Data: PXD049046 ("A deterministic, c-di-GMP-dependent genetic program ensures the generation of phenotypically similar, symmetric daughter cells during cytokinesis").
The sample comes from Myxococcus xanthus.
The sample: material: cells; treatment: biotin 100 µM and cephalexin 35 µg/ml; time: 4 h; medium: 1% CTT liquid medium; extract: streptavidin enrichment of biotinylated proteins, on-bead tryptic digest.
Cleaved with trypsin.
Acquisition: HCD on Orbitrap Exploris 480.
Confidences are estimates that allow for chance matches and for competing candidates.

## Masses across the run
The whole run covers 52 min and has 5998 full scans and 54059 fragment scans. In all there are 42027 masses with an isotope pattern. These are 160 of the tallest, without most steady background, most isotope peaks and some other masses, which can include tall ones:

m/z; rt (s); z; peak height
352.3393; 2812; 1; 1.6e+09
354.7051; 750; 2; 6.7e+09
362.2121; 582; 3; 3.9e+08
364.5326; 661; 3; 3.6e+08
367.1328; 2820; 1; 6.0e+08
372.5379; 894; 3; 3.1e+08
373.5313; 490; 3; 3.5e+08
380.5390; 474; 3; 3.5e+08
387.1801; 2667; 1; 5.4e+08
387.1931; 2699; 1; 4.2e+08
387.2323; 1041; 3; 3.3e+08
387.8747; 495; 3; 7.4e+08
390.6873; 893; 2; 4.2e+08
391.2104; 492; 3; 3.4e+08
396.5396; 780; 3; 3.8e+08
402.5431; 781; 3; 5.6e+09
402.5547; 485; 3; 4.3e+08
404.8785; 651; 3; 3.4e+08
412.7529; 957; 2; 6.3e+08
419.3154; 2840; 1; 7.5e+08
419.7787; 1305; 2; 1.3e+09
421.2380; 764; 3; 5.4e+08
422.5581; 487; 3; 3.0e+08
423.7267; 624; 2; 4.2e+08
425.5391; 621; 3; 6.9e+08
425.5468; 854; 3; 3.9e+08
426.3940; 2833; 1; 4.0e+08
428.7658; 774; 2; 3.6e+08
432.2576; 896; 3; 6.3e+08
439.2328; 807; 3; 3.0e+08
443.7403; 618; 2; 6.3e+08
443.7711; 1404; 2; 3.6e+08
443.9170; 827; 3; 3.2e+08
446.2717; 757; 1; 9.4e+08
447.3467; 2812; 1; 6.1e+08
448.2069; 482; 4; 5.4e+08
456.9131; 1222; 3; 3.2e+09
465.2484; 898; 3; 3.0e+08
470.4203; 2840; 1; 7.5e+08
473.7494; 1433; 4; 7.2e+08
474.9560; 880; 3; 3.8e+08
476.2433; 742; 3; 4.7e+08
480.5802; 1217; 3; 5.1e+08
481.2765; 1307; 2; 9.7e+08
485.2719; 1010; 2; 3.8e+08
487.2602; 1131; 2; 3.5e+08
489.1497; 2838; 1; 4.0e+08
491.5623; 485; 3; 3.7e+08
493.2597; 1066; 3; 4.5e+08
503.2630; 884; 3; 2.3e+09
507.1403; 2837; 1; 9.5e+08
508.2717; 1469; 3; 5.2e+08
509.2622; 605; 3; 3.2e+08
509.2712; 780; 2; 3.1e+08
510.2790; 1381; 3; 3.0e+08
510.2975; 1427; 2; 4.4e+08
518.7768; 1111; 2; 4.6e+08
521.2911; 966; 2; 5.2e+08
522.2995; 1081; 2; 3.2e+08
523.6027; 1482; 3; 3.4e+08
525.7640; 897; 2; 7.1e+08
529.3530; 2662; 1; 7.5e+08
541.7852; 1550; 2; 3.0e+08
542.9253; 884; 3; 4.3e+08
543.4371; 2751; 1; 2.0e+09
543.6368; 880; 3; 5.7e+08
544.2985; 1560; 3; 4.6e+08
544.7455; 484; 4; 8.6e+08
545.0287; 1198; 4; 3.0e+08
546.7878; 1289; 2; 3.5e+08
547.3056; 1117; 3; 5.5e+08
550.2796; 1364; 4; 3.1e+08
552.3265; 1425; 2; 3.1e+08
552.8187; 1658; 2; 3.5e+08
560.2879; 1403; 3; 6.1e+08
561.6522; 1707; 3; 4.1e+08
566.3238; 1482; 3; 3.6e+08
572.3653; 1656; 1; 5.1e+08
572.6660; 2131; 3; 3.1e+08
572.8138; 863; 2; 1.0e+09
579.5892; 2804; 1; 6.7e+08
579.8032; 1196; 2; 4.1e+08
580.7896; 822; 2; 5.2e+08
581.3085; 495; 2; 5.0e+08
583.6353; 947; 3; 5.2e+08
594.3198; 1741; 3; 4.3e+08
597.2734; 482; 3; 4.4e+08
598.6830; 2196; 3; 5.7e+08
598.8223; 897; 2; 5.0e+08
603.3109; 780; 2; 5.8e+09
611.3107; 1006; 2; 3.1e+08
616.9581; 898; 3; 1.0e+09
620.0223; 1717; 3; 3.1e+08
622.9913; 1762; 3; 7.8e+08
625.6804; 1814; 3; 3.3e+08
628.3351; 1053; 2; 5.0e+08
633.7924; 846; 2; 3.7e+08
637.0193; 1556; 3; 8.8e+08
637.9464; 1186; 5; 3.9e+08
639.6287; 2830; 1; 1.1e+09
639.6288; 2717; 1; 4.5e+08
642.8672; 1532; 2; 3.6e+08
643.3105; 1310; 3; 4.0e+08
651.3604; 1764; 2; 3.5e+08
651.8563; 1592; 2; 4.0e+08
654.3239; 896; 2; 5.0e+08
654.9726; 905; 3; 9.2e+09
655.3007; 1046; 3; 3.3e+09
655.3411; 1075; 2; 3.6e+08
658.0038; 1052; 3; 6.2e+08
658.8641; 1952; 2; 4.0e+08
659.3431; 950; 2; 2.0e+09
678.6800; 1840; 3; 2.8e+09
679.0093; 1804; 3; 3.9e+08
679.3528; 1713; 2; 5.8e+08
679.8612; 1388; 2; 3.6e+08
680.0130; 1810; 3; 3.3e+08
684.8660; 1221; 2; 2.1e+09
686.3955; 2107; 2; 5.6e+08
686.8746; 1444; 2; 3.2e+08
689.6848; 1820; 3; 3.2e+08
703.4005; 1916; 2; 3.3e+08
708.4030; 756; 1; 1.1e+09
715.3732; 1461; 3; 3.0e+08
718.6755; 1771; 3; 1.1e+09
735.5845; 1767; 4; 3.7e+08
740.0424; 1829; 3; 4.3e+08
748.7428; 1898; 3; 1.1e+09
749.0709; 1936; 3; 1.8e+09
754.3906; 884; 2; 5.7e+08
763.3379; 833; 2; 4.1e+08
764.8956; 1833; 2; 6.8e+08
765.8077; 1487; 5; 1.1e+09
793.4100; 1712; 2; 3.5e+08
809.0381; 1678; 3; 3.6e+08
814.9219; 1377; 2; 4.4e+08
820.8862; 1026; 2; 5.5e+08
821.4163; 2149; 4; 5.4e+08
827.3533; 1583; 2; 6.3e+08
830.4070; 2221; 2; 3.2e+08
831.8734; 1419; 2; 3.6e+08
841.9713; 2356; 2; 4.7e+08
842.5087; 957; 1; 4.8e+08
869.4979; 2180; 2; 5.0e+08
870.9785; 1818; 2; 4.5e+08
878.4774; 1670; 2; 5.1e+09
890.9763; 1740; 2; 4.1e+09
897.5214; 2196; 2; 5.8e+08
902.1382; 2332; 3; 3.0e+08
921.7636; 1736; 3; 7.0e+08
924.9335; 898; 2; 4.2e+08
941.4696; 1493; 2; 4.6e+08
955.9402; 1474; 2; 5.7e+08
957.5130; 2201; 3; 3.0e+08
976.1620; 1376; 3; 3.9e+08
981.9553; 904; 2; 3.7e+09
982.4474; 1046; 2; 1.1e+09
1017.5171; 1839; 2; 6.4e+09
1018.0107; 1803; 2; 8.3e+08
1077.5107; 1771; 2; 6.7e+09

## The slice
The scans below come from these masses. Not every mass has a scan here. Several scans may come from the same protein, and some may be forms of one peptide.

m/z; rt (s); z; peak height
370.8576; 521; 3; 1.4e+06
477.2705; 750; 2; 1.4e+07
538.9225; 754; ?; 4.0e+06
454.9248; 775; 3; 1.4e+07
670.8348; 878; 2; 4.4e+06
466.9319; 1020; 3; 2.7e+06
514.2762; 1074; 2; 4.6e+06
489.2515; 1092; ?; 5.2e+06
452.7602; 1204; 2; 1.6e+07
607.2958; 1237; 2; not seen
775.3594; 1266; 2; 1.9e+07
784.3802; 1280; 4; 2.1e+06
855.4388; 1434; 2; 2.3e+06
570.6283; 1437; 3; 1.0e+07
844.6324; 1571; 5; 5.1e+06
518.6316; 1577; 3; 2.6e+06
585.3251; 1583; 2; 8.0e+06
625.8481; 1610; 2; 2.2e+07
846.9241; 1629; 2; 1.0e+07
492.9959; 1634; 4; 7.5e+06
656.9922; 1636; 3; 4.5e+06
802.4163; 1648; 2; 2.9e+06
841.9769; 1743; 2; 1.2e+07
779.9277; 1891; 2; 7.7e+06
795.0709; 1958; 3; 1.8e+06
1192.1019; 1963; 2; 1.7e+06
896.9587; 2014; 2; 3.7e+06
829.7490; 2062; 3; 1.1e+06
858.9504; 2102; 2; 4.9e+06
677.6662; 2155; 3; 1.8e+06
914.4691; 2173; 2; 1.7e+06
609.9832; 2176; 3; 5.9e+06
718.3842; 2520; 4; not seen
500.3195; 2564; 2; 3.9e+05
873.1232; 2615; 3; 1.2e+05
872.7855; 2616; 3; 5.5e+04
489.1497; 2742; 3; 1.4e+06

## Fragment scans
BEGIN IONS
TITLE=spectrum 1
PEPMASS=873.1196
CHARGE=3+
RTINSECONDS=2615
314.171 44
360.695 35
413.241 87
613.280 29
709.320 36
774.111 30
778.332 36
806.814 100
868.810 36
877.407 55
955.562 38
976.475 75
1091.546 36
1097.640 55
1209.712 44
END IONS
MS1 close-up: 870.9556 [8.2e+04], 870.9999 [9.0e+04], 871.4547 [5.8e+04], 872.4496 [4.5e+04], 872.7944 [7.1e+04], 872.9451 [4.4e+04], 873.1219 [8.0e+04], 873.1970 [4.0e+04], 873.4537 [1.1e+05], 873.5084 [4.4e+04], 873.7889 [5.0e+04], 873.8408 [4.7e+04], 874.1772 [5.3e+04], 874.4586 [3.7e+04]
Assigned peaks:
mz,ion
778.332,y7
877.407,y8
976.475,y9
314.171,b3
413.241,b4
Proposed sequence: ALEVLPALTDDFEIIVVNDASTDR with an M+1 precursor
Estimated confidence: possible
Not ruled out: nothing close
From: Glycosyl transferase family 2 (BHS09_26975, A0AAE6G449), if the peptide is right

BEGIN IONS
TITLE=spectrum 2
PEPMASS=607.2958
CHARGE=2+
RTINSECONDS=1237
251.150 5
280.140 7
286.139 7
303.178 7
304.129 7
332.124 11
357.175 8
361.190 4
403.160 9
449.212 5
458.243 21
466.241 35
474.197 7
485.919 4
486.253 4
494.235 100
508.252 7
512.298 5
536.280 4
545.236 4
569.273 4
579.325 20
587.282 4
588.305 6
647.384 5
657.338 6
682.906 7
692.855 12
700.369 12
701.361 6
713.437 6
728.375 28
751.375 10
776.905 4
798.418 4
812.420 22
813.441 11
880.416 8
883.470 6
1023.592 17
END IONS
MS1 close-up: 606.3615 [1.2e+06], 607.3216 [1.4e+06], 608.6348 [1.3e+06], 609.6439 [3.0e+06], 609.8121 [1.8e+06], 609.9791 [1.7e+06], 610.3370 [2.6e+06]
Assigned peaks:
mz,ion
303.178,y2
588.305,y5
751.375,y6
880.416,y7
Proposed sequence: GYLEYVADQR
Estimated confidence: probable
Not ruled out: nothing close
From: Ribonucleoside-diphosphate reductase subunit beta (HNV28_36480, A0A7Y4IQX6)

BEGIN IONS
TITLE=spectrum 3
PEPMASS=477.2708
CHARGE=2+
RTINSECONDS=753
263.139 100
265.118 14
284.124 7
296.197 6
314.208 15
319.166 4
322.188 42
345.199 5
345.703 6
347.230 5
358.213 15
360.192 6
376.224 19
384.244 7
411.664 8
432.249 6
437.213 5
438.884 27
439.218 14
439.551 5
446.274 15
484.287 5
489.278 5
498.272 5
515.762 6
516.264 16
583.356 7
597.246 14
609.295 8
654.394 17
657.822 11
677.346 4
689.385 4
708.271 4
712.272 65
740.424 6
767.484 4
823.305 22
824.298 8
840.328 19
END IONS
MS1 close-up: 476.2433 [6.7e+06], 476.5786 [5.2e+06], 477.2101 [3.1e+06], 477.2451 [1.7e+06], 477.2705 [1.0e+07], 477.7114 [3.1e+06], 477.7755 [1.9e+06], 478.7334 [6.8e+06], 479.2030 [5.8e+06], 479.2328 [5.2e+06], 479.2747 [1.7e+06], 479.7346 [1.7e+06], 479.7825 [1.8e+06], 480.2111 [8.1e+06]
Assigned peaks:
mz,ion
347.230,y3
484.287,y4
583.356,y5
654.394,y6
767.484,y7
384.244,y7²⁺
Proposed sequence: ADIAVHSLK
Estimated confidence: probable
Not ruled out: nothing close
From: Porphobilinogen deaminase (hemC, Q1D8Z8)
Probable co-eluting peptide: LQDC[Carbamidomethyl]DFR, charge 2, m/z 477.21; its peaks: y2 322.188, y3 437.213, y4 597.246, y5 712.272, y6 840.328

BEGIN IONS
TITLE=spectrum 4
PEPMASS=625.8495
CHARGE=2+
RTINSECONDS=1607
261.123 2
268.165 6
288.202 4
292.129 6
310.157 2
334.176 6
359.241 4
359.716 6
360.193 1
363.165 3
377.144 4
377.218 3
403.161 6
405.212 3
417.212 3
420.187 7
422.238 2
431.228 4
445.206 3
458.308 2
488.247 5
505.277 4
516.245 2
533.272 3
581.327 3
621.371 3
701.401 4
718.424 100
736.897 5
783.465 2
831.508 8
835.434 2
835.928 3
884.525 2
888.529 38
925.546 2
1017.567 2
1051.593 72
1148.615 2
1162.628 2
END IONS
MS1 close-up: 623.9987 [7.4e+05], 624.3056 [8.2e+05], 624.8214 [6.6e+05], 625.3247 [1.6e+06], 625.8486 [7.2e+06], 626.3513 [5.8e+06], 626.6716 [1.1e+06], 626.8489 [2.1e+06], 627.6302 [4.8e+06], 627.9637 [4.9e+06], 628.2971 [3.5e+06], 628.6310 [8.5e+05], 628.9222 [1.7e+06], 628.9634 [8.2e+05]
Assigned peaks:
mz,ion
288.202,y2
359.241,y3
458.308,y4
621.371,y5
718.424,y6
359.716,y6²⁺
831.508,y7
888.529,y8
1051.593,y9
363.165,b3
420.187,b4
533.272,b5
701.401,y6-NH3
1162.628,y10-NH3
403.161,b4-NH3
516.245,b5-NH3
505.277,a5
261.123,int PY
268.165,int GLP
292.129,int QY
334.176,int YGL
360.193,int PYV
431.228,int YGLP
Proposed sequence: AQYGLPYVALR
Estimated confidence: confident
Not ruled out: nothing close
From: UDP-glucose 4-epimerase (galE, Q1D6M2)

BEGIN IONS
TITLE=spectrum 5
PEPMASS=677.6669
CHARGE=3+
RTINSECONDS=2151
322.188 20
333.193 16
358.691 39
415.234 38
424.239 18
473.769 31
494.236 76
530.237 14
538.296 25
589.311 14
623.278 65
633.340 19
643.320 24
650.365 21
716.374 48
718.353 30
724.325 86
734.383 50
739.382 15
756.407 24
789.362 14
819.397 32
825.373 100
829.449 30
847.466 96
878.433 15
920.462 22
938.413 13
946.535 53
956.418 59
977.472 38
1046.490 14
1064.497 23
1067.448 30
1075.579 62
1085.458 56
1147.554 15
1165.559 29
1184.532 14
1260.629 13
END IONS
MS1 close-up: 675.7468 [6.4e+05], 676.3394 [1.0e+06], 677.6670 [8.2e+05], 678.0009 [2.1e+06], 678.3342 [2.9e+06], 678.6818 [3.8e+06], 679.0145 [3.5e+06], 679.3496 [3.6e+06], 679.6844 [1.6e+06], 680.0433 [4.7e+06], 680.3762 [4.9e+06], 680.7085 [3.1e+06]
Assigned peaks:
mz,ion
322.188,y2
494.236,y4
623.278,y5
724.325,y6
825.373,y7
956.418,y8
1085.458,y9
1184.532,y10
633.340,b6
734.383,b7
847.466,b8
424.239,b8²⁺
946.535,b9
473.769,b9²⁺
1075.579,b10
538.296,b10²⁺
938.413,y8-H2O
1067.448,y9-H2O
716.374,b7-H2O
358.691,b7-H2O²⁺
829.449,b8-H2O
415.234,b8-H2O²⁺
Proposed sequence: HPGLEVTLVEMTTEGDRF
Estimated confidence: confident
Not ruled out: nothing close
From: Porphobilinogen deaminase (hemC, Q1D8Z8)

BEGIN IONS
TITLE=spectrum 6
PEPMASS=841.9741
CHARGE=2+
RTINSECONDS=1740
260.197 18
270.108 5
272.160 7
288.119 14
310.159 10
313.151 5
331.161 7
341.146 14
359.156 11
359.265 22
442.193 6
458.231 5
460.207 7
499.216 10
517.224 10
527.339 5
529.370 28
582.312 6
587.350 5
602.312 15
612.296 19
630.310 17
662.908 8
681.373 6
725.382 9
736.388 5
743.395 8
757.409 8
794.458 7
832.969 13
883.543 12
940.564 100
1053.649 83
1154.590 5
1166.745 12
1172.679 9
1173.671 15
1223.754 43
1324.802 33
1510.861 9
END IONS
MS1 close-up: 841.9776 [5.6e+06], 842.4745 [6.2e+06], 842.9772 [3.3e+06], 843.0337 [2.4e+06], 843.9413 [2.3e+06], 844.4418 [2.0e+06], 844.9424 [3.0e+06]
Assigned peaks:
mz,ion
260.197,y2
359.265,y3
529.370,y5
883.543,y6
940.564,y7
1053.649,y8
1223.754,y10
1324.802,y11
662.908,y11²⁺
1510.861,y13
359.156,b4
460.207,b5
517.224,b6
630.310,b7
743.395,b8
1154.590,b10
341.146,b4-H2O
442.193,b5-H2O
499.216,b6-H2O
612.296,b7-H2O
725.382,b8-H2O
331.161,a4
602.312,a7
832.969,prec-H2O²⁺
270.108,int TGE-H2O
272.160,int TGI
288.119,int TGE
Proposed sequence: ATGETGIIGK[Biotin]GIVIK
Estimated confidence: probable
Not ruled out: nothing close
From: Bactofilin BacN (bacN, Q1D3H0)

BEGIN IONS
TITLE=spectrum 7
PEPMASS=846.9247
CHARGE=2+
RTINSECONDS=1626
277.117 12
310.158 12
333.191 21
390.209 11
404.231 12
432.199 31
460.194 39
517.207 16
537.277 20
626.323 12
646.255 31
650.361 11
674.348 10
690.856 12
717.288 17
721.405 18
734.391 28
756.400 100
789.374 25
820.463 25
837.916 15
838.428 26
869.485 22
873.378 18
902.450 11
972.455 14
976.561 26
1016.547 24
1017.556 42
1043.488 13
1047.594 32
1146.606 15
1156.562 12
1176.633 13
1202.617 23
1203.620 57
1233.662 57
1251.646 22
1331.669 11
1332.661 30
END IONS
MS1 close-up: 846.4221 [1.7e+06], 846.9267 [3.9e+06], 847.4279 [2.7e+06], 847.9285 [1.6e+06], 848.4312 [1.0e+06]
Assigned peaks:
mz,ion
390.209,y3
537.277,y4
650.361,y5
721.405,y6
820.463,y7
976.561,y9
1047.594,y10
1176.633,y11
1233.662,y12
734.391,y14²⁺
460.194,b4
517.207,b5
646.255,b6
717.288,b7
873.378,b9
972.455,b10
1043.488,b11
1156.562,b12
432.199,a4
837.916,prec-H2O²⁺
838.428,prec-NH3²⁺
Proposed sequence: [Gln->pyro-Glu]-QNPHGEAGVVAIFSQR
Estimated confidence: confident
Not ruled out: nothing close
From: UDP-glucose 4-epimerase (galE, Q1D6M2)

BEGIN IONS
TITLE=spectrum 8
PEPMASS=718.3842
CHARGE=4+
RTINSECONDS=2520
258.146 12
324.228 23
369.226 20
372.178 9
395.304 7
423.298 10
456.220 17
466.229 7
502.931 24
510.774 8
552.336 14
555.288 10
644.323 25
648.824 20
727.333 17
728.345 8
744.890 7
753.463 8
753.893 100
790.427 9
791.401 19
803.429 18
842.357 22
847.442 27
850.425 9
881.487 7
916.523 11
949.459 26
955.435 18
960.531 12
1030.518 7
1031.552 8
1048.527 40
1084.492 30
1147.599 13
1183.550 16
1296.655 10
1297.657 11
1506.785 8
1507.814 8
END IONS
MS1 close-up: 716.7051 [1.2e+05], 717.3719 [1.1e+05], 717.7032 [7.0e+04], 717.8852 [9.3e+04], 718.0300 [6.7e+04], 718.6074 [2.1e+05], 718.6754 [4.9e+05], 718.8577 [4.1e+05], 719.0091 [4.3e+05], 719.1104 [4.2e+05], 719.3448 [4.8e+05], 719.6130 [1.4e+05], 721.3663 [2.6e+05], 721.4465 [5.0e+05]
Assigned peaks: no ion series assigned
Proposed sequence: unknown

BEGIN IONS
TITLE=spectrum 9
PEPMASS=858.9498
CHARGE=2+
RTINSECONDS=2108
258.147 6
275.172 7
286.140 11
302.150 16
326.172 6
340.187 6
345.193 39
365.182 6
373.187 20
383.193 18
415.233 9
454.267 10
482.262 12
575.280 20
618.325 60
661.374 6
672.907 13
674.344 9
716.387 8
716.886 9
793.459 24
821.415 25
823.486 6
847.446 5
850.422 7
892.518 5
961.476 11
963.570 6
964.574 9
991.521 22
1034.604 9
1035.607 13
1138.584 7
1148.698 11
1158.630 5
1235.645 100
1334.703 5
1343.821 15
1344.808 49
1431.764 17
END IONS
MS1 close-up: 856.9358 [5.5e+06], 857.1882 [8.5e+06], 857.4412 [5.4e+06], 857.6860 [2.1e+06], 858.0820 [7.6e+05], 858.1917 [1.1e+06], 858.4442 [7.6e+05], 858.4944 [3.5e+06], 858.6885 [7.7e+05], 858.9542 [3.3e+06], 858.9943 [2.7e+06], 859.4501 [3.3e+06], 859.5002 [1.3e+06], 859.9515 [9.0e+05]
Assigned peaks:
mz,ion
275.172,y2
575.280,y5
674.344,y6
821.415,y7
991.521,y9
1138.584,y10
1235.645,y11
618.325,y11²⁺
1334.703,y12
1431.764,y13
716.387,y13²⁺
286.140,b3
383.193,b4
482.262,b5
365.182,b4-H2O
258.147,a3
454.267,a5
302.150,int PFG
415.233,int PFGI
661.374,int PFGIFV
716.886,y13²⁺+i
Proposed sequence: EGVPVPFGIFVGQDQK
Estimated confidence: confident
Not ruled out: nothing close
From: Peptidase, M13 (Neprilysin) family (MXAN_3160, Q1D7L0)
Probable co-eluting peptide: APGFPVLAAVPHIIEGK, charge 2, m/z 858.49; its peaks: b4 373.187, y7 793.459, y9 963.570, y10 1034.604

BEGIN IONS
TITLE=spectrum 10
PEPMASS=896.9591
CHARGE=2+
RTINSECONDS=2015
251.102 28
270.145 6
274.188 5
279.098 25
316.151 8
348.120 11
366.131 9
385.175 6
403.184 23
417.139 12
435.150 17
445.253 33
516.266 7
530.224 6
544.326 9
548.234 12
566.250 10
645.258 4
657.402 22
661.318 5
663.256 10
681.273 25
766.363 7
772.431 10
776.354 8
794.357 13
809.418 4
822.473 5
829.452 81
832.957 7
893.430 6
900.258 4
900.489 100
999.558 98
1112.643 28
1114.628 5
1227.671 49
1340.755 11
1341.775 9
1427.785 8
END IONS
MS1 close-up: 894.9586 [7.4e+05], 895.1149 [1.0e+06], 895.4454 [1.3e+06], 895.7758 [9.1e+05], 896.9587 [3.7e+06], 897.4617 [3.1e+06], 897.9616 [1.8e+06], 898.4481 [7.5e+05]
Assigned peaks:
mz,ion
274.188,y2
445.253,y4
544.326,y5
657.402,y6
772.431,y7
829.452,y8
900.489,y9
999.558,y10
1112.643,y11
1227.671,y12
1340.755,y13
1427.785,y14
279.098,b2
366.131,b3
566.250,b5
681.273,b6
794.357,b7
893.430,b8
348.120,b3-H2O
435.150,b4-H2O
548.234,b5-H2O
663.256,b6-H2O
776.354,b7-H2O
251.102,a2
766.363,a7
316.151,int SLD
403.184,int SSLD
Proposed sequence: DYSSLDIVAGDLVGNVR
Estimated confidence: confident
Not ruled out: nothing close
From: Peptidase, M13 (Neprilysin) family (MXAN_3160, Q1D7L0)

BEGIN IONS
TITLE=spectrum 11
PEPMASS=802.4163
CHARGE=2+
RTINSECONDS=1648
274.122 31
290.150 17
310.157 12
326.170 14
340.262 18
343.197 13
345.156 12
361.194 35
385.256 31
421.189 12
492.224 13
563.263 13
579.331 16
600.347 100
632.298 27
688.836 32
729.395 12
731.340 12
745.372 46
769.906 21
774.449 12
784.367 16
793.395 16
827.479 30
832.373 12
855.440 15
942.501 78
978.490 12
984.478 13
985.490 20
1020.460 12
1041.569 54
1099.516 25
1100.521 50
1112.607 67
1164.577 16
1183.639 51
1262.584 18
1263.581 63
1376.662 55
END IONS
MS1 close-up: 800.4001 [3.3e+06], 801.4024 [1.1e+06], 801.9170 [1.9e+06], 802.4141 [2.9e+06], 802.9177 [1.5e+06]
Assigned peaks:
mz,ion
600.347,y5
827.479,y7
942.501,y8
1041.569,y9
1112.607,y10
1183.639,y11
274.122,b3
421.189,b4
492.224,b5
563.263,b6
290.150,int AFA
Proposed sequence: AMAFAAVDNIPSIQR
Estimated confidence: confident
Not ruled out: nothing close
From: Ribonucleoside-diphosphate reductase subunit beta (HNV28_36480, A0A7Y4IQX6)
Probable co-eluting peptide: ILLYDEFEGHPLR, charge 2, m/z 801.42; its peaks: b3 340.262, y3 385.256, y9 1099.516, y10 1262.584

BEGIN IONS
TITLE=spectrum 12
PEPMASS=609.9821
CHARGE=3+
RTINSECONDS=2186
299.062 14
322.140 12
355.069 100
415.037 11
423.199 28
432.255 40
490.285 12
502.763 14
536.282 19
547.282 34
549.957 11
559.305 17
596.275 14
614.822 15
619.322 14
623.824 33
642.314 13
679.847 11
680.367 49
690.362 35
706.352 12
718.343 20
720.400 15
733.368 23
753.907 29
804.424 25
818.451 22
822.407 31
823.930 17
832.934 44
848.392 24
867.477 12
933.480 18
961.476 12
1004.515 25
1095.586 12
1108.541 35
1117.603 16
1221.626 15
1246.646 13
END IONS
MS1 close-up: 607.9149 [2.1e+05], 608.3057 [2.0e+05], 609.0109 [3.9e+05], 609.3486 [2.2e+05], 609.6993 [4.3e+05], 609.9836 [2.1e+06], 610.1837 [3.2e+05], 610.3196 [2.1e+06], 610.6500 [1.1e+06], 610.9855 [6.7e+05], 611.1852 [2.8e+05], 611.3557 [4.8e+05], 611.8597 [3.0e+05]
Assigned peaks:
mz,ion
490.285,y4
619.322,y5
690.362,y6
818.451,y7
933.480,y8
1004.515,y9
502.763,y9²⁺
1117.603,y10
559.305,y10²⁺
1246.646,y11
623.824,y11²⁺
680.367,y12²⁺
753.907,y13²⁺
804.424,y14²⁺
832.934,y15²⁺
322.140,b3
614.822,y11-H2O²⁺
823.930,y15-H2O²⁺
Proposed sequence: YGTFIELADKAELAMR
Estimated confidence: confident
Not ruled out: nothing close
From: Peptidase, M13 (Neprilysin) family (MXAN_3160, Q1D7L0)

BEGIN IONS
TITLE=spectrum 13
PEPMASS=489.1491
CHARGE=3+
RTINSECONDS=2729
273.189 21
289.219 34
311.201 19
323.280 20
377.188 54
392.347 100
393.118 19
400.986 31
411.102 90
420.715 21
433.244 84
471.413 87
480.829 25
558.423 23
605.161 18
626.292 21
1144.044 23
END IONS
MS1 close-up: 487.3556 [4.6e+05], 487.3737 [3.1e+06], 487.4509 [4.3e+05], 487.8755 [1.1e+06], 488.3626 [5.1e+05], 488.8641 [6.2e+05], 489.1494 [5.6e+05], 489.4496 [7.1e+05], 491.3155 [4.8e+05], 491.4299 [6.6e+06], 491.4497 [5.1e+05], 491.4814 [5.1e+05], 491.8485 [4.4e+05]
Assigned peaks: no ion series assigned
Proposed sequence: unidentified

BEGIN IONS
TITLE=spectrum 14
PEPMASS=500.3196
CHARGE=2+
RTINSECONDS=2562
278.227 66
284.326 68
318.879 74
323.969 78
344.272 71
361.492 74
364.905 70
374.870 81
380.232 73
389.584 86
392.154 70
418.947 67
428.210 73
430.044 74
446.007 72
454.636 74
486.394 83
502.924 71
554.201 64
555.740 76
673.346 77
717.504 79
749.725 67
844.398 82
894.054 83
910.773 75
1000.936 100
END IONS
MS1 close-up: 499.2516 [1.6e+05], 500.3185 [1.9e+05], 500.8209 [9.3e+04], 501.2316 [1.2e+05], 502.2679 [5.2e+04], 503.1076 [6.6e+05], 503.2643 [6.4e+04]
Assigned peaks: no ion series assigned
Proposed sequence: none found

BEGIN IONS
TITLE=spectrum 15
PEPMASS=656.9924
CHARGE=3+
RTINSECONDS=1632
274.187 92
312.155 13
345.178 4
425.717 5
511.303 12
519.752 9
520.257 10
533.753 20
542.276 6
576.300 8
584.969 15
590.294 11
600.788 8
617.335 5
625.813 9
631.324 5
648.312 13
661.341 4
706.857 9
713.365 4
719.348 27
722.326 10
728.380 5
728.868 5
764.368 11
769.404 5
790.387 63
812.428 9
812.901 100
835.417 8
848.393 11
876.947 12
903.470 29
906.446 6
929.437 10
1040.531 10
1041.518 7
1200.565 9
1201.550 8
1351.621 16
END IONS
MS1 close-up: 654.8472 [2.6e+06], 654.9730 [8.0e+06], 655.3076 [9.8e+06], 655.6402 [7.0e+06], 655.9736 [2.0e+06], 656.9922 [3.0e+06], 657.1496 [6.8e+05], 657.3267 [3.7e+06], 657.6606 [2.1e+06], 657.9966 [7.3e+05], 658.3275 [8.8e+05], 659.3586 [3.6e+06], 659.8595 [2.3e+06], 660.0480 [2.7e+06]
Assigned peaks:
mz,ion
274.187,y2
520.257,y4
648.312,y5
719.348,y6
790.387,y7
903.470,y8
1040.531,y9
1200.565,y10
600.788,y10²⁺
706.857,y12²⁺
764.368,y13²⁺
812.901,y14²⁺
876.947,y15²⁺
584.969,y15³⁺
345.178,b3
769.404,b7
929.437,b8
533.753,b9²⁺
590.294,b10²⁺
625.813,b11²⁺
848.393,b15²⁺
312.155,int PDV
722.326,int PDVLC[Carbamidomethyl]H
Proposed sequence: SEKPDVLC[Carbamidomethyl]HLAAQMDVR
Estimated confidence: confident
Not ruled out: nothing close
From: UDP-glucose 4-epimerase (galE, Q1D6M2)

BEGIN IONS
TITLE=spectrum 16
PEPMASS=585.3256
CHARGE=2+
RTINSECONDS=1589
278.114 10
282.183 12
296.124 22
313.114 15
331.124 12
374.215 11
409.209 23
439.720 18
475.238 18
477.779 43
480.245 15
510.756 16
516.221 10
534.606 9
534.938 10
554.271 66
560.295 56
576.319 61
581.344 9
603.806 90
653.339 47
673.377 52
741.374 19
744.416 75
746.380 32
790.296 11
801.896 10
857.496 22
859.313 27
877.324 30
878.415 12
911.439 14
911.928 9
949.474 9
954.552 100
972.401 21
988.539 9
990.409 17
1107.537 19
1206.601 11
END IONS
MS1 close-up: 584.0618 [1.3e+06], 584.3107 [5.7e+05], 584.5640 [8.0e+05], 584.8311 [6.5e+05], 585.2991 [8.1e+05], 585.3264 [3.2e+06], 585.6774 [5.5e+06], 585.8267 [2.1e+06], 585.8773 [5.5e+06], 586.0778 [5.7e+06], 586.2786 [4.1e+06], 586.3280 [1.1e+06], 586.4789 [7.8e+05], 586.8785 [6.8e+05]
Assigned peaks:
mz,ion
374.215,y3
560.295,y4
673.377,y5
744.416,y6
857.496,y7
954.552,y8
477.779,y8²⁺
296.124,b3-NH3
409.209,b4-NH3
480.245,b5-NH3
576.319,prec-H2O²⁺
282.183,int PLA
581.344,int PLALW
Proposed sequence: QSPLALWQAR
Estimated confidence: confident
Not ruled out: nothing close
From: Porphobilinogen deaminase (hemC, Q1D8Z8)

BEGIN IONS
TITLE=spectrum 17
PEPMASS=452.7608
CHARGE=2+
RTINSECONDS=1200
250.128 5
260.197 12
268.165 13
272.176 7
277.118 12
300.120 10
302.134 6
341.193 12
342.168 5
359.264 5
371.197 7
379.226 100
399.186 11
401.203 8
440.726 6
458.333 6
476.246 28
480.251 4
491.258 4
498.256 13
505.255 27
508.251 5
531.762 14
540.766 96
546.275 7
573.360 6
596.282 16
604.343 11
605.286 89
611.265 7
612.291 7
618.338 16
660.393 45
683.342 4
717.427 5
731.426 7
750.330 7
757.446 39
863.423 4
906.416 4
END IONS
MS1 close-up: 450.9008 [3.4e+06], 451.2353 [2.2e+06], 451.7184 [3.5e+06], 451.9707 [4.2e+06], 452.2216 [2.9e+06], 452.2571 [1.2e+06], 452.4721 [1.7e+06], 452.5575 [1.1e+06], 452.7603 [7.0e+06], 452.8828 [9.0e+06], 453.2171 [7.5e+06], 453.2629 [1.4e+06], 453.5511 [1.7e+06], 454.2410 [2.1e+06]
Assigned peaks: no ion series assigned
Proposed sequence: unassigned

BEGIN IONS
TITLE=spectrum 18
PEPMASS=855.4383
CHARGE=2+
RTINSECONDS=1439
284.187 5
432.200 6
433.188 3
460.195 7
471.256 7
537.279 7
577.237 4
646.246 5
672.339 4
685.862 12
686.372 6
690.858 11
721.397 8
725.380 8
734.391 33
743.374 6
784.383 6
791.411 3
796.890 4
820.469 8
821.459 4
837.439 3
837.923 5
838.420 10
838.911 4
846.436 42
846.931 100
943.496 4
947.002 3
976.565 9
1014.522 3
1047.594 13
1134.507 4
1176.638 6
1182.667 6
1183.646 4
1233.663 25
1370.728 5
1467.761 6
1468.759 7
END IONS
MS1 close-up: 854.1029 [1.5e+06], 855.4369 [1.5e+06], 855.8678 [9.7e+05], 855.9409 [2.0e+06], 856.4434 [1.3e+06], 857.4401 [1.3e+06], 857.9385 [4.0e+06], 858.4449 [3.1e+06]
Relative to scan 7, this peptide measures about 17.03 Da heavier. Shared peaks include scan 7's y4, y6, y7, y9, y10, y11, y12 and y14²⁺.
Assigned peaks:
mz,ion
537.279,y4
721.397,y6
820.469,y7
976.565,y9
1047.594,y10
1176.638,y11
1233.663,y12
1370.728,y13
685.862,y13²⁺
1467.761,y14
734.391,y14²⁺
791.411,y15²⁺
725.380,y14-H2O²⁺
460.195,b4-NH3
846.436,prec-H2O²⁺
846.931,prec-NH3²⁺
1468.759,y14+i
Proposed sequence: QNPHGEAGVVAIFSQR
Estimated confidence: confident
Not ruled out: nothing close
From: UDP-glucose 4-epimerase (galE, Q1D6M2)

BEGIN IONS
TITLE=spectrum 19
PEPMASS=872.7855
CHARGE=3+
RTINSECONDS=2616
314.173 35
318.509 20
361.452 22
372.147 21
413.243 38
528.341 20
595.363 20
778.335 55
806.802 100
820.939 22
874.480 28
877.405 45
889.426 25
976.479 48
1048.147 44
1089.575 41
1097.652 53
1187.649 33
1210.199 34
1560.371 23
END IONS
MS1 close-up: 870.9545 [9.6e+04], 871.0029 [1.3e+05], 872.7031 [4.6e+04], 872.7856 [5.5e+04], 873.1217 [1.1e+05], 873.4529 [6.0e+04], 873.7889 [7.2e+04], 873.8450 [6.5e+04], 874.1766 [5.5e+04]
Assigned peaks:
mz,ion
778.335,y7
877.405,y8
976.479,y9
1089.575,y10
314.173,b3
413.243,b4
Proposed sequence: ALEVLPALTDDFEIIVVNDASTDR
Estimated confidence: probable
Not ruled out: nothing close
From: Glycosyl transferase family 2 (BHS09_26975, A0AAE6G449)

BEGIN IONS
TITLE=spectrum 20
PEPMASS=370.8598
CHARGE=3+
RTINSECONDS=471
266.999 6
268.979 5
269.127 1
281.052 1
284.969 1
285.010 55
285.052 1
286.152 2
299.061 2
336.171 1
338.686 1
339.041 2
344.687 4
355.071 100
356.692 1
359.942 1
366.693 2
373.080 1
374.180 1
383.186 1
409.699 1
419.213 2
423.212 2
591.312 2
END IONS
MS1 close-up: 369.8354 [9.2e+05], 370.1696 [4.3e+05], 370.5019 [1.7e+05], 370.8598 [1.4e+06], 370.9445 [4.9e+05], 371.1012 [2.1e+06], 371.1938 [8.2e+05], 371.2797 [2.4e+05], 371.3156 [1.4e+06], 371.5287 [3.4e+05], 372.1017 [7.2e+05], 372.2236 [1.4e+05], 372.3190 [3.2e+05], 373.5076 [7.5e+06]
Assigned peaks:
mz,ion
591.312,y6
344.687,y7²⁺
286.152,b2
423.212,b3
383.186,b7²⁺
336.171,y7-NH3²⁺
269.127,b2-NH3
374.180,b7-H2O²⁺
409.699,b8-H2O²⁺
Proposed sequence: ERHPGSTAQK
Estimated confidence: probable
Not ruled out: nothing close
From: Peptidase, M13 (Neprilysin) family (MXAN_3160, Q1D7L0)

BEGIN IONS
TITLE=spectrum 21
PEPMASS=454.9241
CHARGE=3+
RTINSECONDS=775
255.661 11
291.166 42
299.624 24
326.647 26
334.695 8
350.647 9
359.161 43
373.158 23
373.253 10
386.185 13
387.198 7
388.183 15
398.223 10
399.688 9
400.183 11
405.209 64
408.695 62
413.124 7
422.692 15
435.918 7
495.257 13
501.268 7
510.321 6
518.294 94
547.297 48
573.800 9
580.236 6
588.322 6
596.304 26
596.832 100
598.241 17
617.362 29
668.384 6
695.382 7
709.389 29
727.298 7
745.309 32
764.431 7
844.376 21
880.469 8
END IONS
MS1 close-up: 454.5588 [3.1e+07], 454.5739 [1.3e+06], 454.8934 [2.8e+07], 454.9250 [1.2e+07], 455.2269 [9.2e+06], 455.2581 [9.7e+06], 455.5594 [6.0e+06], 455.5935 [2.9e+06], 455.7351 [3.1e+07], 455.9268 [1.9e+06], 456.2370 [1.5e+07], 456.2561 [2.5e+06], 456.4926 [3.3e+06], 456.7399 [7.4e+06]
Assigned peaks:
mz,ion
373.253,y3
255.661,y4²⁺
668.384,y6
334.695,y6²⁺
880.469,y8
547.297,y10²⁺
596.832,y11²⁺
398.223,y11³⁺
435.918,y12³⁺
695.382,b7
588.322,y11-NH3²⁺
Proposed sequence: GLVGRPDGTHVVR
Estimated confidence: confident
Not ruled out: nothing close
From: Porphobilinogen deaminase (hemC, Q1D8Z8)
Probable co-eluting peptide: GKHC[Carbamidomethyl]DFVINSGK, charge 3, m/z 454.56; its peaks: y3 291.166, y4 405.209, y5 518.294, b5 598.241, y6 617.362, b6 745.309, y7 764.431, b7 844.376

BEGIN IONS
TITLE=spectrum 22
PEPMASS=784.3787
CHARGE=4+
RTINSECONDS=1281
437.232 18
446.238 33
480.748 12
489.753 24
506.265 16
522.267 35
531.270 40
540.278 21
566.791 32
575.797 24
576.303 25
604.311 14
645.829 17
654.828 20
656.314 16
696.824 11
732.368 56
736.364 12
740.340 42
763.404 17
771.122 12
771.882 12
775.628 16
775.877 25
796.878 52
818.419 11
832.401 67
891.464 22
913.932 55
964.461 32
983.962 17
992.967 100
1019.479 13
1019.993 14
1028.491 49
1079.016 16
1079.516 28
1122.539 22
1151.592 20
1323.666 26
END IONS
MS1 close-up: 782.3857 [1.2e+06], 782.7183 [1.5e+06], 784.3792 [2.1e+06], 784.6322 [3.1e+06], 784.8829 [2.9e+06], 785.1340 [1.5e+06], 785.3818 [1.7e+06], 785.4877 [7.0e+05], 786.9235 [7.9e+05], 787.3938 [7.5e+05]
Assigned peaks:
mz,ion
506.265,y4
696.824,y12²⁺
740.340,y13²⁺
796.878,y14²⁺
832.401,y15²⁺
913.932,y16²⁺
992.967,y18²⁺
1028.491,y19²⁺
1079.016,y20²⁺
1122.539,y21²⁺
763.404,b7
891.464,b8
446.238,b8²⁺
489.753,b9²⁺
540.278,b10²⁺
575.797,b11²⁺
604.311,b12²⁺
654.828,b13²⁺
736.364,b14²⁺
771.882,b15²⁺
983.962,y18-H2O²⁺
1019.479,y19-H2O²⁺
437.232,b8-H2O²⁺
480.748,b9-H2O²⁺
531.270,b10-H2O²⁺
566.791,b11-H2O²⁺
645.829,b13-H2O²⁺
576.303,b11²⁺+i
1079.516,y20²⁺+i
Proposed sequence: KPLHDATQSTAGTYALSANSREDVDEMVK
Estimated confidence: probable
Not ruled out: nothing close
From: Glyoxalase family protein (MXAN_6057, Q1CZI1)

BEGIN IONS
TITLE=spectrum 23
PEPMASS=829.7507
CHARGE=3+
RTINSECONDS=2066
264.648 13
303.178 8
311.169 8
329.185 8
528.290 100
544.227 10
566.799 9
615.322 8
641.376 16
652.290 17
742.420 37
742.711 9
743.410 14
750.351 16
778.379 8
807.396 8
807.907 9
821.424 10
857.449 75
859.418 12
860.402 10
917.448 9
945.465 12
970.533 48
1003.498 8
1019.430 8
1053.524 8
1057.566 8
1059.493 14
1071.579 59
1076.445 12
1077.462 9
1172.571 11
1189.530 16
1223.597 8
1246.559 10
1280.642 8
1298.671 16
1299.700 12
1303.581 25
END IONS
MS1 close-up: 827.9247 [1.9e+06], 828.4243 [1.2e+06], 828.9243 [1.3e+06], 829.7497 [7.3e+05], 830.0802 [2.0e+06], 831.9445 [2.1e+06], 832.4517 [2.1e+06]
Assigned peaks:
mz,ion
303.178,y3
528.290,y5
264.648,y5²⁺
641.376,y6
742.420,y7
857.449,y8
970.533,y9
1071.579,y10
1019.430,b8
1076.445,b9
1189.530,b10
1246.559,b11
1303.581,b12
652.290,b12²⁺
750.351,b14-H2O²⁺
329.185,int GGLT
615.322,int PRDVF
Proposed sequence: EDPRDVFC[Carbamidomethyl]GLGGLTLDTLPQGAR
Estimated confidence: confident
Not ruled out: nothing close
From: Porphobilinogen deaminase (hemC, Q1D8Z8)

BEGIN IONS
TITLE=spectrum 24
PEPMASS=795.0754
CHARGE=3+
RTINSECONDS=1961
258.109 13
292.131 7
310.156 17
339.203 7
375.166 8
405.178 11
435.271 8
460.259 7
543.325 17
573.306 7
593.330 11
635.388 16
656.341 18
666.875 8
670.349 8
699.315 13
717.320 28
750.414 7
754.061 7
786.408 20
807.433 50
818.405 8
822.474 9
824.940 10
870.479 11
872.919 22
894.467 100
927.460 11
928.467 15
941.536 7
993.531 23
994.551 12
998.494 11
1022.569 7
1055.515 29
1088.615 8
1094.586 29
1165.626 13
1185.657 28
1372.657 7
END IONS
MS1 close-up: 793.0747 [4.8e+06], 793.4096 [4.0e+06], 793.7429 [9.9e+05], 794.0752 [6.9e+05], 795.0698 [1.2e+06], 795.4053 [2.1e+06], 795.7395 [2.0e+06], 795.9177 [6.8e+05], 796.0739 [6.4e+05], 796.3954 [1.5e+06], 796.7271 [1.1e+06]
Assigned peaks:
mz,ion
435.271,y3
635.388,y5
750.414,y6
807.433,y7
894.467,y8
993.531,y9
1094.586,y10
1165.626,y11
717.320,b7
927.460,b9
998.494,b10
1055.515,b11
656.341,y12-NH3²⁺
824.940,y16-H2O²⁺
699.315,b7-H2O
1372.657,b14-H2O
292.131,int AGY
339.203,int PLAG
573.306,int PLAGYA
Proposed sequence: LEGGC[Carbamidomethyl]TVPLAGYATVSGDTVFLR
Estimated confidence: probable
Not ruled out: nothing close
From: Porphobilinogen deaminase (hemC, Q1D8Z8)
Probable co-eluting peptide: QEFPFAEVVPISAR, charge 2, m/z 795.42; its peaks: b2 258.109, b3 405.178, y5 543.325, y9 941.536, y10 1088.615, y11 1185.657

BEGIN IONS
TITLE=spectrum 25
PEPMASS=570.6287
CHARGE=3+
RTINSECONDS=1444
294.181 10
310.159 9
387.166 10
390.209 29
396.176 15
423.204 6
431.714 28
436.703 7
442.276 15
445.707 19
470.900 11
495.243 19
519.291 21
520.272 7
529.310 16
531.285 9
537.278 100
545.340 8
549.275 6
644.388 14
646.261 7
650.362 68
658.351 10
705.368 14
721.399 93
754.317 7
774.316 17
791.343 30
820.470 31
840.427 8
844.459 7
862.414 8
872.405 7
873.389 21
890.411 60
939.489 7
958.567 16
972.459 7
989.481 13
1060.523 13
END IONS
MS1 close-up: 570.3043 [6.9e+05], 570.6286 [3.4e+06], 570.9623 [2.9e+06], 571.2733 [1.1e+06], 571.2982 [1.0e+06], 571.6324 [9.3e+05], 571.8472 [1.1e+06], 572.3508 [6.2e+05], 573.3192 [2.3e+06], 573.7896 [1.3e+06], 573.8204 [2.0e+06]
Same neutral mass as scan 18, in a different charge state and at about the same time. Shared peaks include scan 18's y4, y6 and y7.
Assigned peaks:
mz,ion
390.209,y3
537.278,y4
650.362,y5
721.399,y6
820.470,y7
791.343,b8
396.176,b8²⁺
890.411,b9
445.707,b9²⁺
989.481,b10
495.243,b10²⁺
1060.523,b11
646.261,b6-NH3
774.316,b8-NH3
387.166,b8-H2O²⁺
872.405,b9-H2O
873.389,b9-NH3
436.703,b9-H2O²⁺
972.459,b10-NH3
862.414,a9
Proposed sequence: QNPHGEAGVVAIFSQR
Estimated confidence: probable
Not ruled out: nothing close
From: UDP-glucose 4-epimerase (galE, Q1D6M2)

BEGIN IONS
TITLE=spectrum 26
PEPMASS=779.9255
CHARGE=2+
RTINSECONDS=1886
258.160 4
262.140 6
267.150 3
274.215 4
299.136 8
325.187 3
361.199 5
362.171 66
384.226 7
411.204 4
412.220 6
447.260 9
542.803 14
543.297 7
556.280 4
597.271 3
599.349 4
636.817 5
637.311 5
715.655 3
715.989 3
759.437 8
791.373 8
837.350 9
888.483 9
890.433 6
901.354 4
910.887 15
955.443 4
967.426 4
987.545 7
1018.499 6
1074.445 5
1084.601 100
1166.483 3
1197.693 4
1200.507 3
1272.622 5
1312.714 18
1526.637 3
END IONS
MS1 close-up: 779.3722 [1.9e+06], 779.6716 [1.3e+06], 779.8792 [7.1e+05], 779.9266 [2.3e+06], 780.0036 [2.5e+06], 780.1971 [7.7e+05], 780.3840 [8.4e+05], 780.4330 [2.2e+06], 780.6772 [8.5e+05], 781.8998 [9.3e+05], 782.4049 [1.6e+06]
Assigned peaks:
mz,ion
759.437,y7
888.483,y8
987.545,y9
1084.601,y10
542.803,y10²⁺
1197.693,y11
599.349,y11²⁺
1312.714,y12
362.171,b3
Proposed sequence: FVDLPVESELAIAR
Estimated confidence: probable
Not ruled out: nothing close
From: TIGR02266 family protein (HNV28_16270, A0A7Y4IJ93)

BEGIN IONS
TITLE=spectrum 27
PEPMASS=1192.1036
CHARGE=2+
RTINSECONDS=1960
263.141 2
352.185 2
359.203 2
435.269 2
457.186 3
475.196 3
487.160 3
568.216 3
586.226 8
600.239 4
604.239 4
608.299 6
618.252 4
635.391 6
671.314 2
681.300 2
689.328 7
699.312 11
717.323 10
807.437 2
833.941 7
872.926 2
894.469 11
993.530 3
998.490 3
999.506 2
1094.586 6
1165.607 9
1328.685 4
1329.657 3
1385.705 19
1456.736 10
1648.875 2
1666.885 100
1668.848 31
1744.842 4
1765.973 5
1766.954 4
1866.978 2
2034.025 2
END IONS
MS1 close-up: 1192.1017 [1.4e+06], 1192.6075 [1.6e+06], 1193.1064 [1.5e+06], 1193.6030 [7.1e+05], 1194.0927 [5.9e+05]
The same neutral mass as scan 24, in a different charge state and at about the same time. Shared peaks include scan 24's b10, y3, y5, y7, y8, y9, y10 and y11.
Assigned peaks:
mz,ion
435.269,y3
635.391,y5
807.437,y7
894.469,y8
993.530,y9
1094.586,y10
1165.607,y11
1328.685,y12
1385.705,y13
1456.736,y14
1666.885,y16
833.941,y16²⁺
1765.973,y17
1866.978,y18
618.252,b6
717.323,b7
998.490,b10
1648.875,y16-H2O
600.239,b6-H2O
699.312,b7-H2O
689.328,a7
Proposed sequence: LEGGC[Carbamidomethyl]TVPLAGYATVSGDTVFLR
Estimated confidence: confident
Not ruled out: nothing close
From: Porphobilinogen deaminase (hemC, Q1D8Z8)

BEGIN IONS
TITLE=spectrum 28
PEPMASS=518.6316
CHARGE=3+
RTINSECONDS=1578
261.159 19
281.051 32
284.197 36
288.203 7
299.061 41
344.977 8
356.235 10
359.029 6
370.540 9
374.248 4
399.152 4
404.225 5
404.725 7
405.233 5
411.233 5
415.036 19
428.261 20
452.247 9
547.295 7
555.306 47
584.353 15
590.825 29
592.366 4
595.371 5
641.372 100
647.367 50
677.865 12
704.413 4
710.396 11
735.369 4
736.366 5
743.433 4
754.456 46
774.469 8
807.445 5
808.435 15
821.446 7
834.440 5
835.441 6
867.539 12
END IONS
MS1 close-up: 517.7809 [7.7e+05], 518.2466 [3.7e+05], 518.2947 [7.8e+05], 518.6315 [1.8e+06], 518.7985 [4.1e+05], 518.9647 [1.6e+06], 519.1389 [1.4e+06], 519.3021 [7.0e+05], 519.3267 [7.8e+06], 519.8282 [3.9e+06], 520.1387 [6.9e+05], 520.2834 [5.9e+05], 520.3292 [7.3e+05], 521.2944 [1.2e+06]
Assigned peaks:
mz,ion
356.235,y6²⁺
555.306,y10²⁺
590.825,y11²⁺
647.367,y12²⁺
261.159,b2
374.248,b3
595.371,y5-NH3
405.233,y7-NH3²⁺
399.152,int PGED
Proposed sequence: FLIAPGEDVPALRR
Estimated confidence: probable
Not ruled out: nothing close
From: GNAT family N-acetyltransferase (MXAN_0316, Q1DFH7)
Probable co-eluting peptide: GILLGGVPGVR, charge 2, m/z 519.33; its peaks: b3 284.197, y4 428.261, y6 584.353, y7 641.372, y8 754.456, y9 867.539

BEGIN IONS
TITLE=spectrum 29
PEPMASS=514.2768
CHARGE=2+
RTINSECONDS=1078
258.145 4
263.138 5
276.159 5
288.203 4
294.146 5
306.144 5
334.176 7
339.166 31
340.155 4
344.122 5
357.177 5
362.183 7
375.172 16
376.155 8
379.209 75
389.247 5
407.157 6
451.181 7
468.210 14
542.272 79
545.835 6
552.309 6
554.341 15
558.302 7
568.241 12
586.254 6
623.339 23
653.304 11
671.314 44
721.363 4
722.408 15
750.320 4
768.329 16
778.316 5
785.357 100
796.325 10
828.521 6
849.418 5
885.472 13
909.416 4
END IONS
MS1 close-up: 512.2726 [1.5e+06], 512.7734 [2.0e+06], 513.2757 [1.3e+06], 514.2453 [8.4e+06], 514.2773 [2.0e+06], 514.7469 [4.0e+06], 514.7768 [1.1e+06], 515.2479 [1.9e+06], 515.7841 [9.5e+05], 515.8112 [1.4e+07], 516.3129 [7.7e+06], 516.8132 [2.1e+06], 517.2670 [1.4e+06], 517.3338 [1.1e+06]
Assigned peaks:
mz,ion
276.159,y2
552.309,y4
623.339,y5
722.408,y6
885.472,y7
306.144,b3
258.145,y2-H2O
Proposed sequence: AAYVAYIEK
Estimated confidence: probable
Not ruled out: nothing close
From: Peptidase, M13 (Neprilysin) family (MXAN_3160, Q1D7L0)
Probable co-eluting peptide: ELNEYFGR, charge 2, m/z 514.25; its peaks: b3 357.177, y3 379.209, y4 542.272, y5 671.314, y6 785.357

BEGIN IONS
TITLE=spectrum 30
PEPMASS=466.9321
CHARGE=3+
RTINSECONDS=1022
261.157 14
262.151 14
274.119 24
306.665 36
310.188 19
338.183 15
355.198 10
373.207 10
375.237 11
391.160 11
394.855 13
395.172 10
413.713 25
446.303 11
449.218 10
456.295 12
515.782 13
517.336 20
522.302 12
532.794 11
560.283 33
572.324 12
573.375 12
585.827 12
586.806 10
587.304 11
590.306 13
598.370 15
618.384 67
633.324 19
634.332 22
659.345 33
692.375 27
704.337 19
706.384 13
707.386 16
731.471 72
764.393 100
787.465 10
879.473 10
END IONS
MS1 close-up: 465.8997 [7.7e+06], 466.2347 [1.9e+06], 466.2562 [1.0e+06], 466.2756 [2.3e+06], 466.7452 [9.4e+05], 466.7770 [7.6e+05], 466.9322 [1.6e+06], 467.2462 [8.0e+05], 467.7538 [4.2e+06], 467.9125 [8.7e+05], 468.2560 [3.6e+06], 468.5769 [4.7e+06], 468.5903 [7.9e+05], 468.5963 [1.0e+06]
Assigned peaks:
mz,ion
573.375,y5
787.465,y7
306.665,b5²⁺
413.713,b7²⁺
Proposed sequence: SRRPDVDIVSVR
Estimated confidence: possible
Not ruled out: nothing close
From: Porphobilinogen deaminase (hemC, Q1D8Z8), if the peptide is right

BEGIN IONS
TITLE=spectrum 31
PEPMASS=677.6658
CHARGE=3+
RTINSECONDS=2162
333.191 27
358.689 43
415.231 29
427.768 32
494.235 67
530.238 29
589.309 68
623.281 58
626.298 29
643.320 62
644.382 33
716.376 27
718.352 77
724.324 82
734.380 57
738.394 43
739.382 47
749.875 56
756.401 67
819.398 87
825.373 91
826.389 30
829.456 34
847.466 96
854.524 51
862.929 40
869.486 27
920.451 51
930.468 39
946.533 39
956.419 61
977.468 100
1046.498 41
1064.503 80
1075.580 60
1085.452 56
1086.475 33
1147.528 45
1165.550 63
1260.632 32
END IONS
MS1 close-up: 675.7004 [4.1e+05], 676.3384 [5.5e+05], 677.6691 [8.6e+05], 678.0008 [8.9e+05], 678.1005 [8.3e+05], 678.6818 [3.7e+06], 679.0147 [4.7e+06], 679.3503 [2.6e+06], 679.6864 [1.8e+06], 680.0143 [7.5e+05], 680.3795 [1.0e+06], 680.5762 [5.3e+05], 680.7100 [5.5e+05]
The same precursor as scan 5 and at about the same time. Recurring here: that scan's b9, b10, y4, y5, y6, y7, y8 and y9.
Assigned peaks:
mz,ion
494.235,y4
623.281,y5
724.324,y6
825.373,y7
956.419,y8
1085.452,y9
734.380,b7
847.466,b8
946.533,b9
1075.580,b10
716.376,b7-H2O
358.689,b7-H2O²⁺
829.456,b8-H2O
415.231,b8-H2O²⁺
Proposed sequence: HPGLEVTLVEMTTEGDRF
Estimated confidence: probable
Not ruled out: nothing close
From: Porphobilinogen deaminase (hemC, Q1D8Z8)

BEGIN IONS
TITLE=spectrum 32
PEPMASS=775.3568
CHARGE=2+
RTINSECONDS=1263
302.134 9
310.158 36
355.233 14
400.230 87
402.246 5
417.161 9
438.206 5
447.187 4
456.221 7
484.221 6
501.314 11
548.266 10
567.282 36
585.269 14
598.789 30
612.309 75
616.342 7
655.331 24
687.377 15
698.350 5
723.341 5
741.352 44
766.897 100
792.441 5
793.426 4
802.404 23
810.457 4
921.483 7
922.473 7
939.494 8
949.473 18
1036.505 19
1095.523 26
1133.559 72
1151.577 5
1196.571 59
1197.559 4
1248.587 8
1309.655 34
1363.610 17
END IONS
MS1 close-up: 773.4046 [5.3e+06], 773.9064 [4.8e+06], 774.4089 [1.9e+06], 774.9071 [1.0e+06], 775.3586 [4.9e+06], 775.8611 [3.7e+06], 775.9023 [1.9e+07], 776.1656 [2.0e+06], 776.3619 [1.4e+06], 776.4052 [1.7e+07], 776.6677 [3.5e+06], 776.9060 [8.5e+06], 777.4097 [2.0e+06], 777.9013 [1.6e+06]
Assigned peaks:
mz,ion
402.246,y3
501.314,y4
616.342,y5
687.377,y6
802.404,y7
949.473,y8
1036.505,y9
1133.559,y10
567.282,y10²⁺
1248.587,y11
1363.610,y12
302.134,b3
417.161,b4
447.187,int DPSF
Proposed sequence: SVDDPSFDADVNIR
Estimated confidence: confident
Not ruled out: nothing close
From: UDP-glucose 4-epimerase (galE, Q1D6M2)

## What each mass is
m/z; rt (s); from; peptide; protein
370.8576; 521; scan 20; ERHPGSTAQK; Peptidase, M13 (Neprilysin) family (Q1D7L0)
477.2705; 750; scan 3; ADIAVHSLK; hemC
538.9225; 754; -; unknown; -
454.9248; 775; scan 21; GLVGRPDGTHVVR; hemC
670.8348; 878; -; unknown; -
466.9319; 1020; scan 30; SRRPDVDIVSVR (uncertain); hemC, if the peptide is right
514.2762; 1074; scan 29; AAYVAYIEK; Peptidase, M13 (Neprilysin) family (Q1D7L0)
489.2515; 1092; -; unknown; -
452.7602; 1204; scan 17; unknown; -
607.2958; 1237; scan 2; GYLEYVADQR; Ribonucleoside-diphosphate reductase subunit beta (A0A7Y4IQX6)
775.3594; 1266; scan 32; SVDDPSFDADVNIR; galE
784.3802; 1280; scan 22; KPLHDATQSTAGTYALSANSREDVDEMVK; Glyoxalase family protein (Q1CZI1)
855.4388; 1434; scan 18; QNPHGEAGVVAIFSQR; galE
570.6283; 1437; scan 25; QNPHGEAGVVAIFSQR; galE
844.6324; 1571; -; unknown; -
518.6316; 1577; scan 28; FLIAPGEDVPALRR; GNAT family N-acetyltransferase (Q1DFH7)
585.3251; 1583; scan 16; QSPLALWQAR; hemC
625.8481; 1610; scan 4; AQYGLPYVALR; galE
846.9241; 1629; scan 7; [Gln->pyro-Glu]-QNPHGEAGVVAIFSQR; galE
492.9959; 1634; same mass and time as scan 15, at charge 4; SEKPDVLC[Carbamidomethyl]HLAAQMDVR; galE
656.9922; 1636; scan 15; SEKPDVLC[Carbamidomethyl]HLAAQMDVR; galE
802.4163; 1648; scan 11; AMAFAAVDNIPSIQR; Ribonucleoside-diphosphate reductase subunit beta (A0A7Y4IQX6)
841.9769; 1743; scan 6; ATGETGIIGK[Biotin]GIVIK; bacN
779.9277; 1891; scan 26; FVDLPVESELAIAR; TIGR02266 family protein (A0A7Y4IJ93)
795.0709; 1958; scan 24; LEGGC[Carbamidomethyl]TVPLAGYATVSGDTVFLR; hemC
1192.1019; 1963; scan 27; LEGGC[Carbamidomethyl]TVPLAGYATVSGDTVFLR; hemC
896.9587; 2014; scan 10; DYSSLDIVAGDLVGNVR; Peptidase, M13 (Neprilysin) family (Q1D7L0)
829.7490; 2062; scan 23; EDPRDVFC[Carbamidomethyl]GLGGLTLDTLPQGAR; hemC
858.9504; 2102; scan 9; EGVPVPFGIFVGQDQK; Peptidase, M13 (Neprilysin) family (Q1D7L0)
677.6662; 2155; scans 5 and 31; HPGLEVTLVEMTTEGDRF; hemC
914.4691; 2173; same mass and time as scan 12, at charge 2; YGTFIELADKAELAMR; Peptidase, M13 (Neprilysin) family (Q1D7L0)
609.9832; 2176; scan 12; YGTFIELADKAELAMR; Peptidase, M13 (Neprilysin) family (Q1D7L0)
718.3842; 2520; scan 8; unknown; -
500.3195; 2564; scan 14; unknown; -
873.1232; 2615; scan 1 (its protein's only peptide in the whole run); ALEVLPALTDDFEIIVVNDASTDR with an M+1 precursor (uncertain); Glycosyl transferase family 2 (A0AAE6G449), if the peptide is right (rests on one peptide)
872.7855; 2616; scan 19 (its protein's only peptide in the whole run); ALEVLPALTDDFEIIVVNDASTDR; Glycosyl transferase family 2 (A0AAE6G449) (rests on one peptide)
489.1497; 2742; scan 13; unknown; -

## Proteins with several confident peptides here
- Scans 2 and 11: 2 peptides of Ribonucleoside-diphosphate reductase subunit beta (HNV28_36480, A0A7Y4IQX6). These scans cover residues 121-135 and 271-280 of its 336 residues.
- Scans 3, 5, 16, 21, 23, 24, 27 and 31: 6 peptides of Porphobilinogen deaminase (hemC, Q1D8Z8). These scans cover residues 11-20, 30-47, 74-82, 101-123 and 237-272 of its 314 residues. Scan 30 may belong here too.
- Scans 4, 7, 15, 18, 25 and 32: 4 peptides of UDP-glucose 4-epimerase (galE, Q1D6M2). These scans cover residues 63-79, 81-94, 157-167 and 176-191 of its 314 residues.
- Scans 9, 10, 12, 20 and 29: 5 peptides of Peptidase, M13 (Neprilysin) family (MXAN_3160, Q1D7L0). These scans cover residues 94-109, 120-129, 177-192, 226-234 and 452-468 of its 703 residues.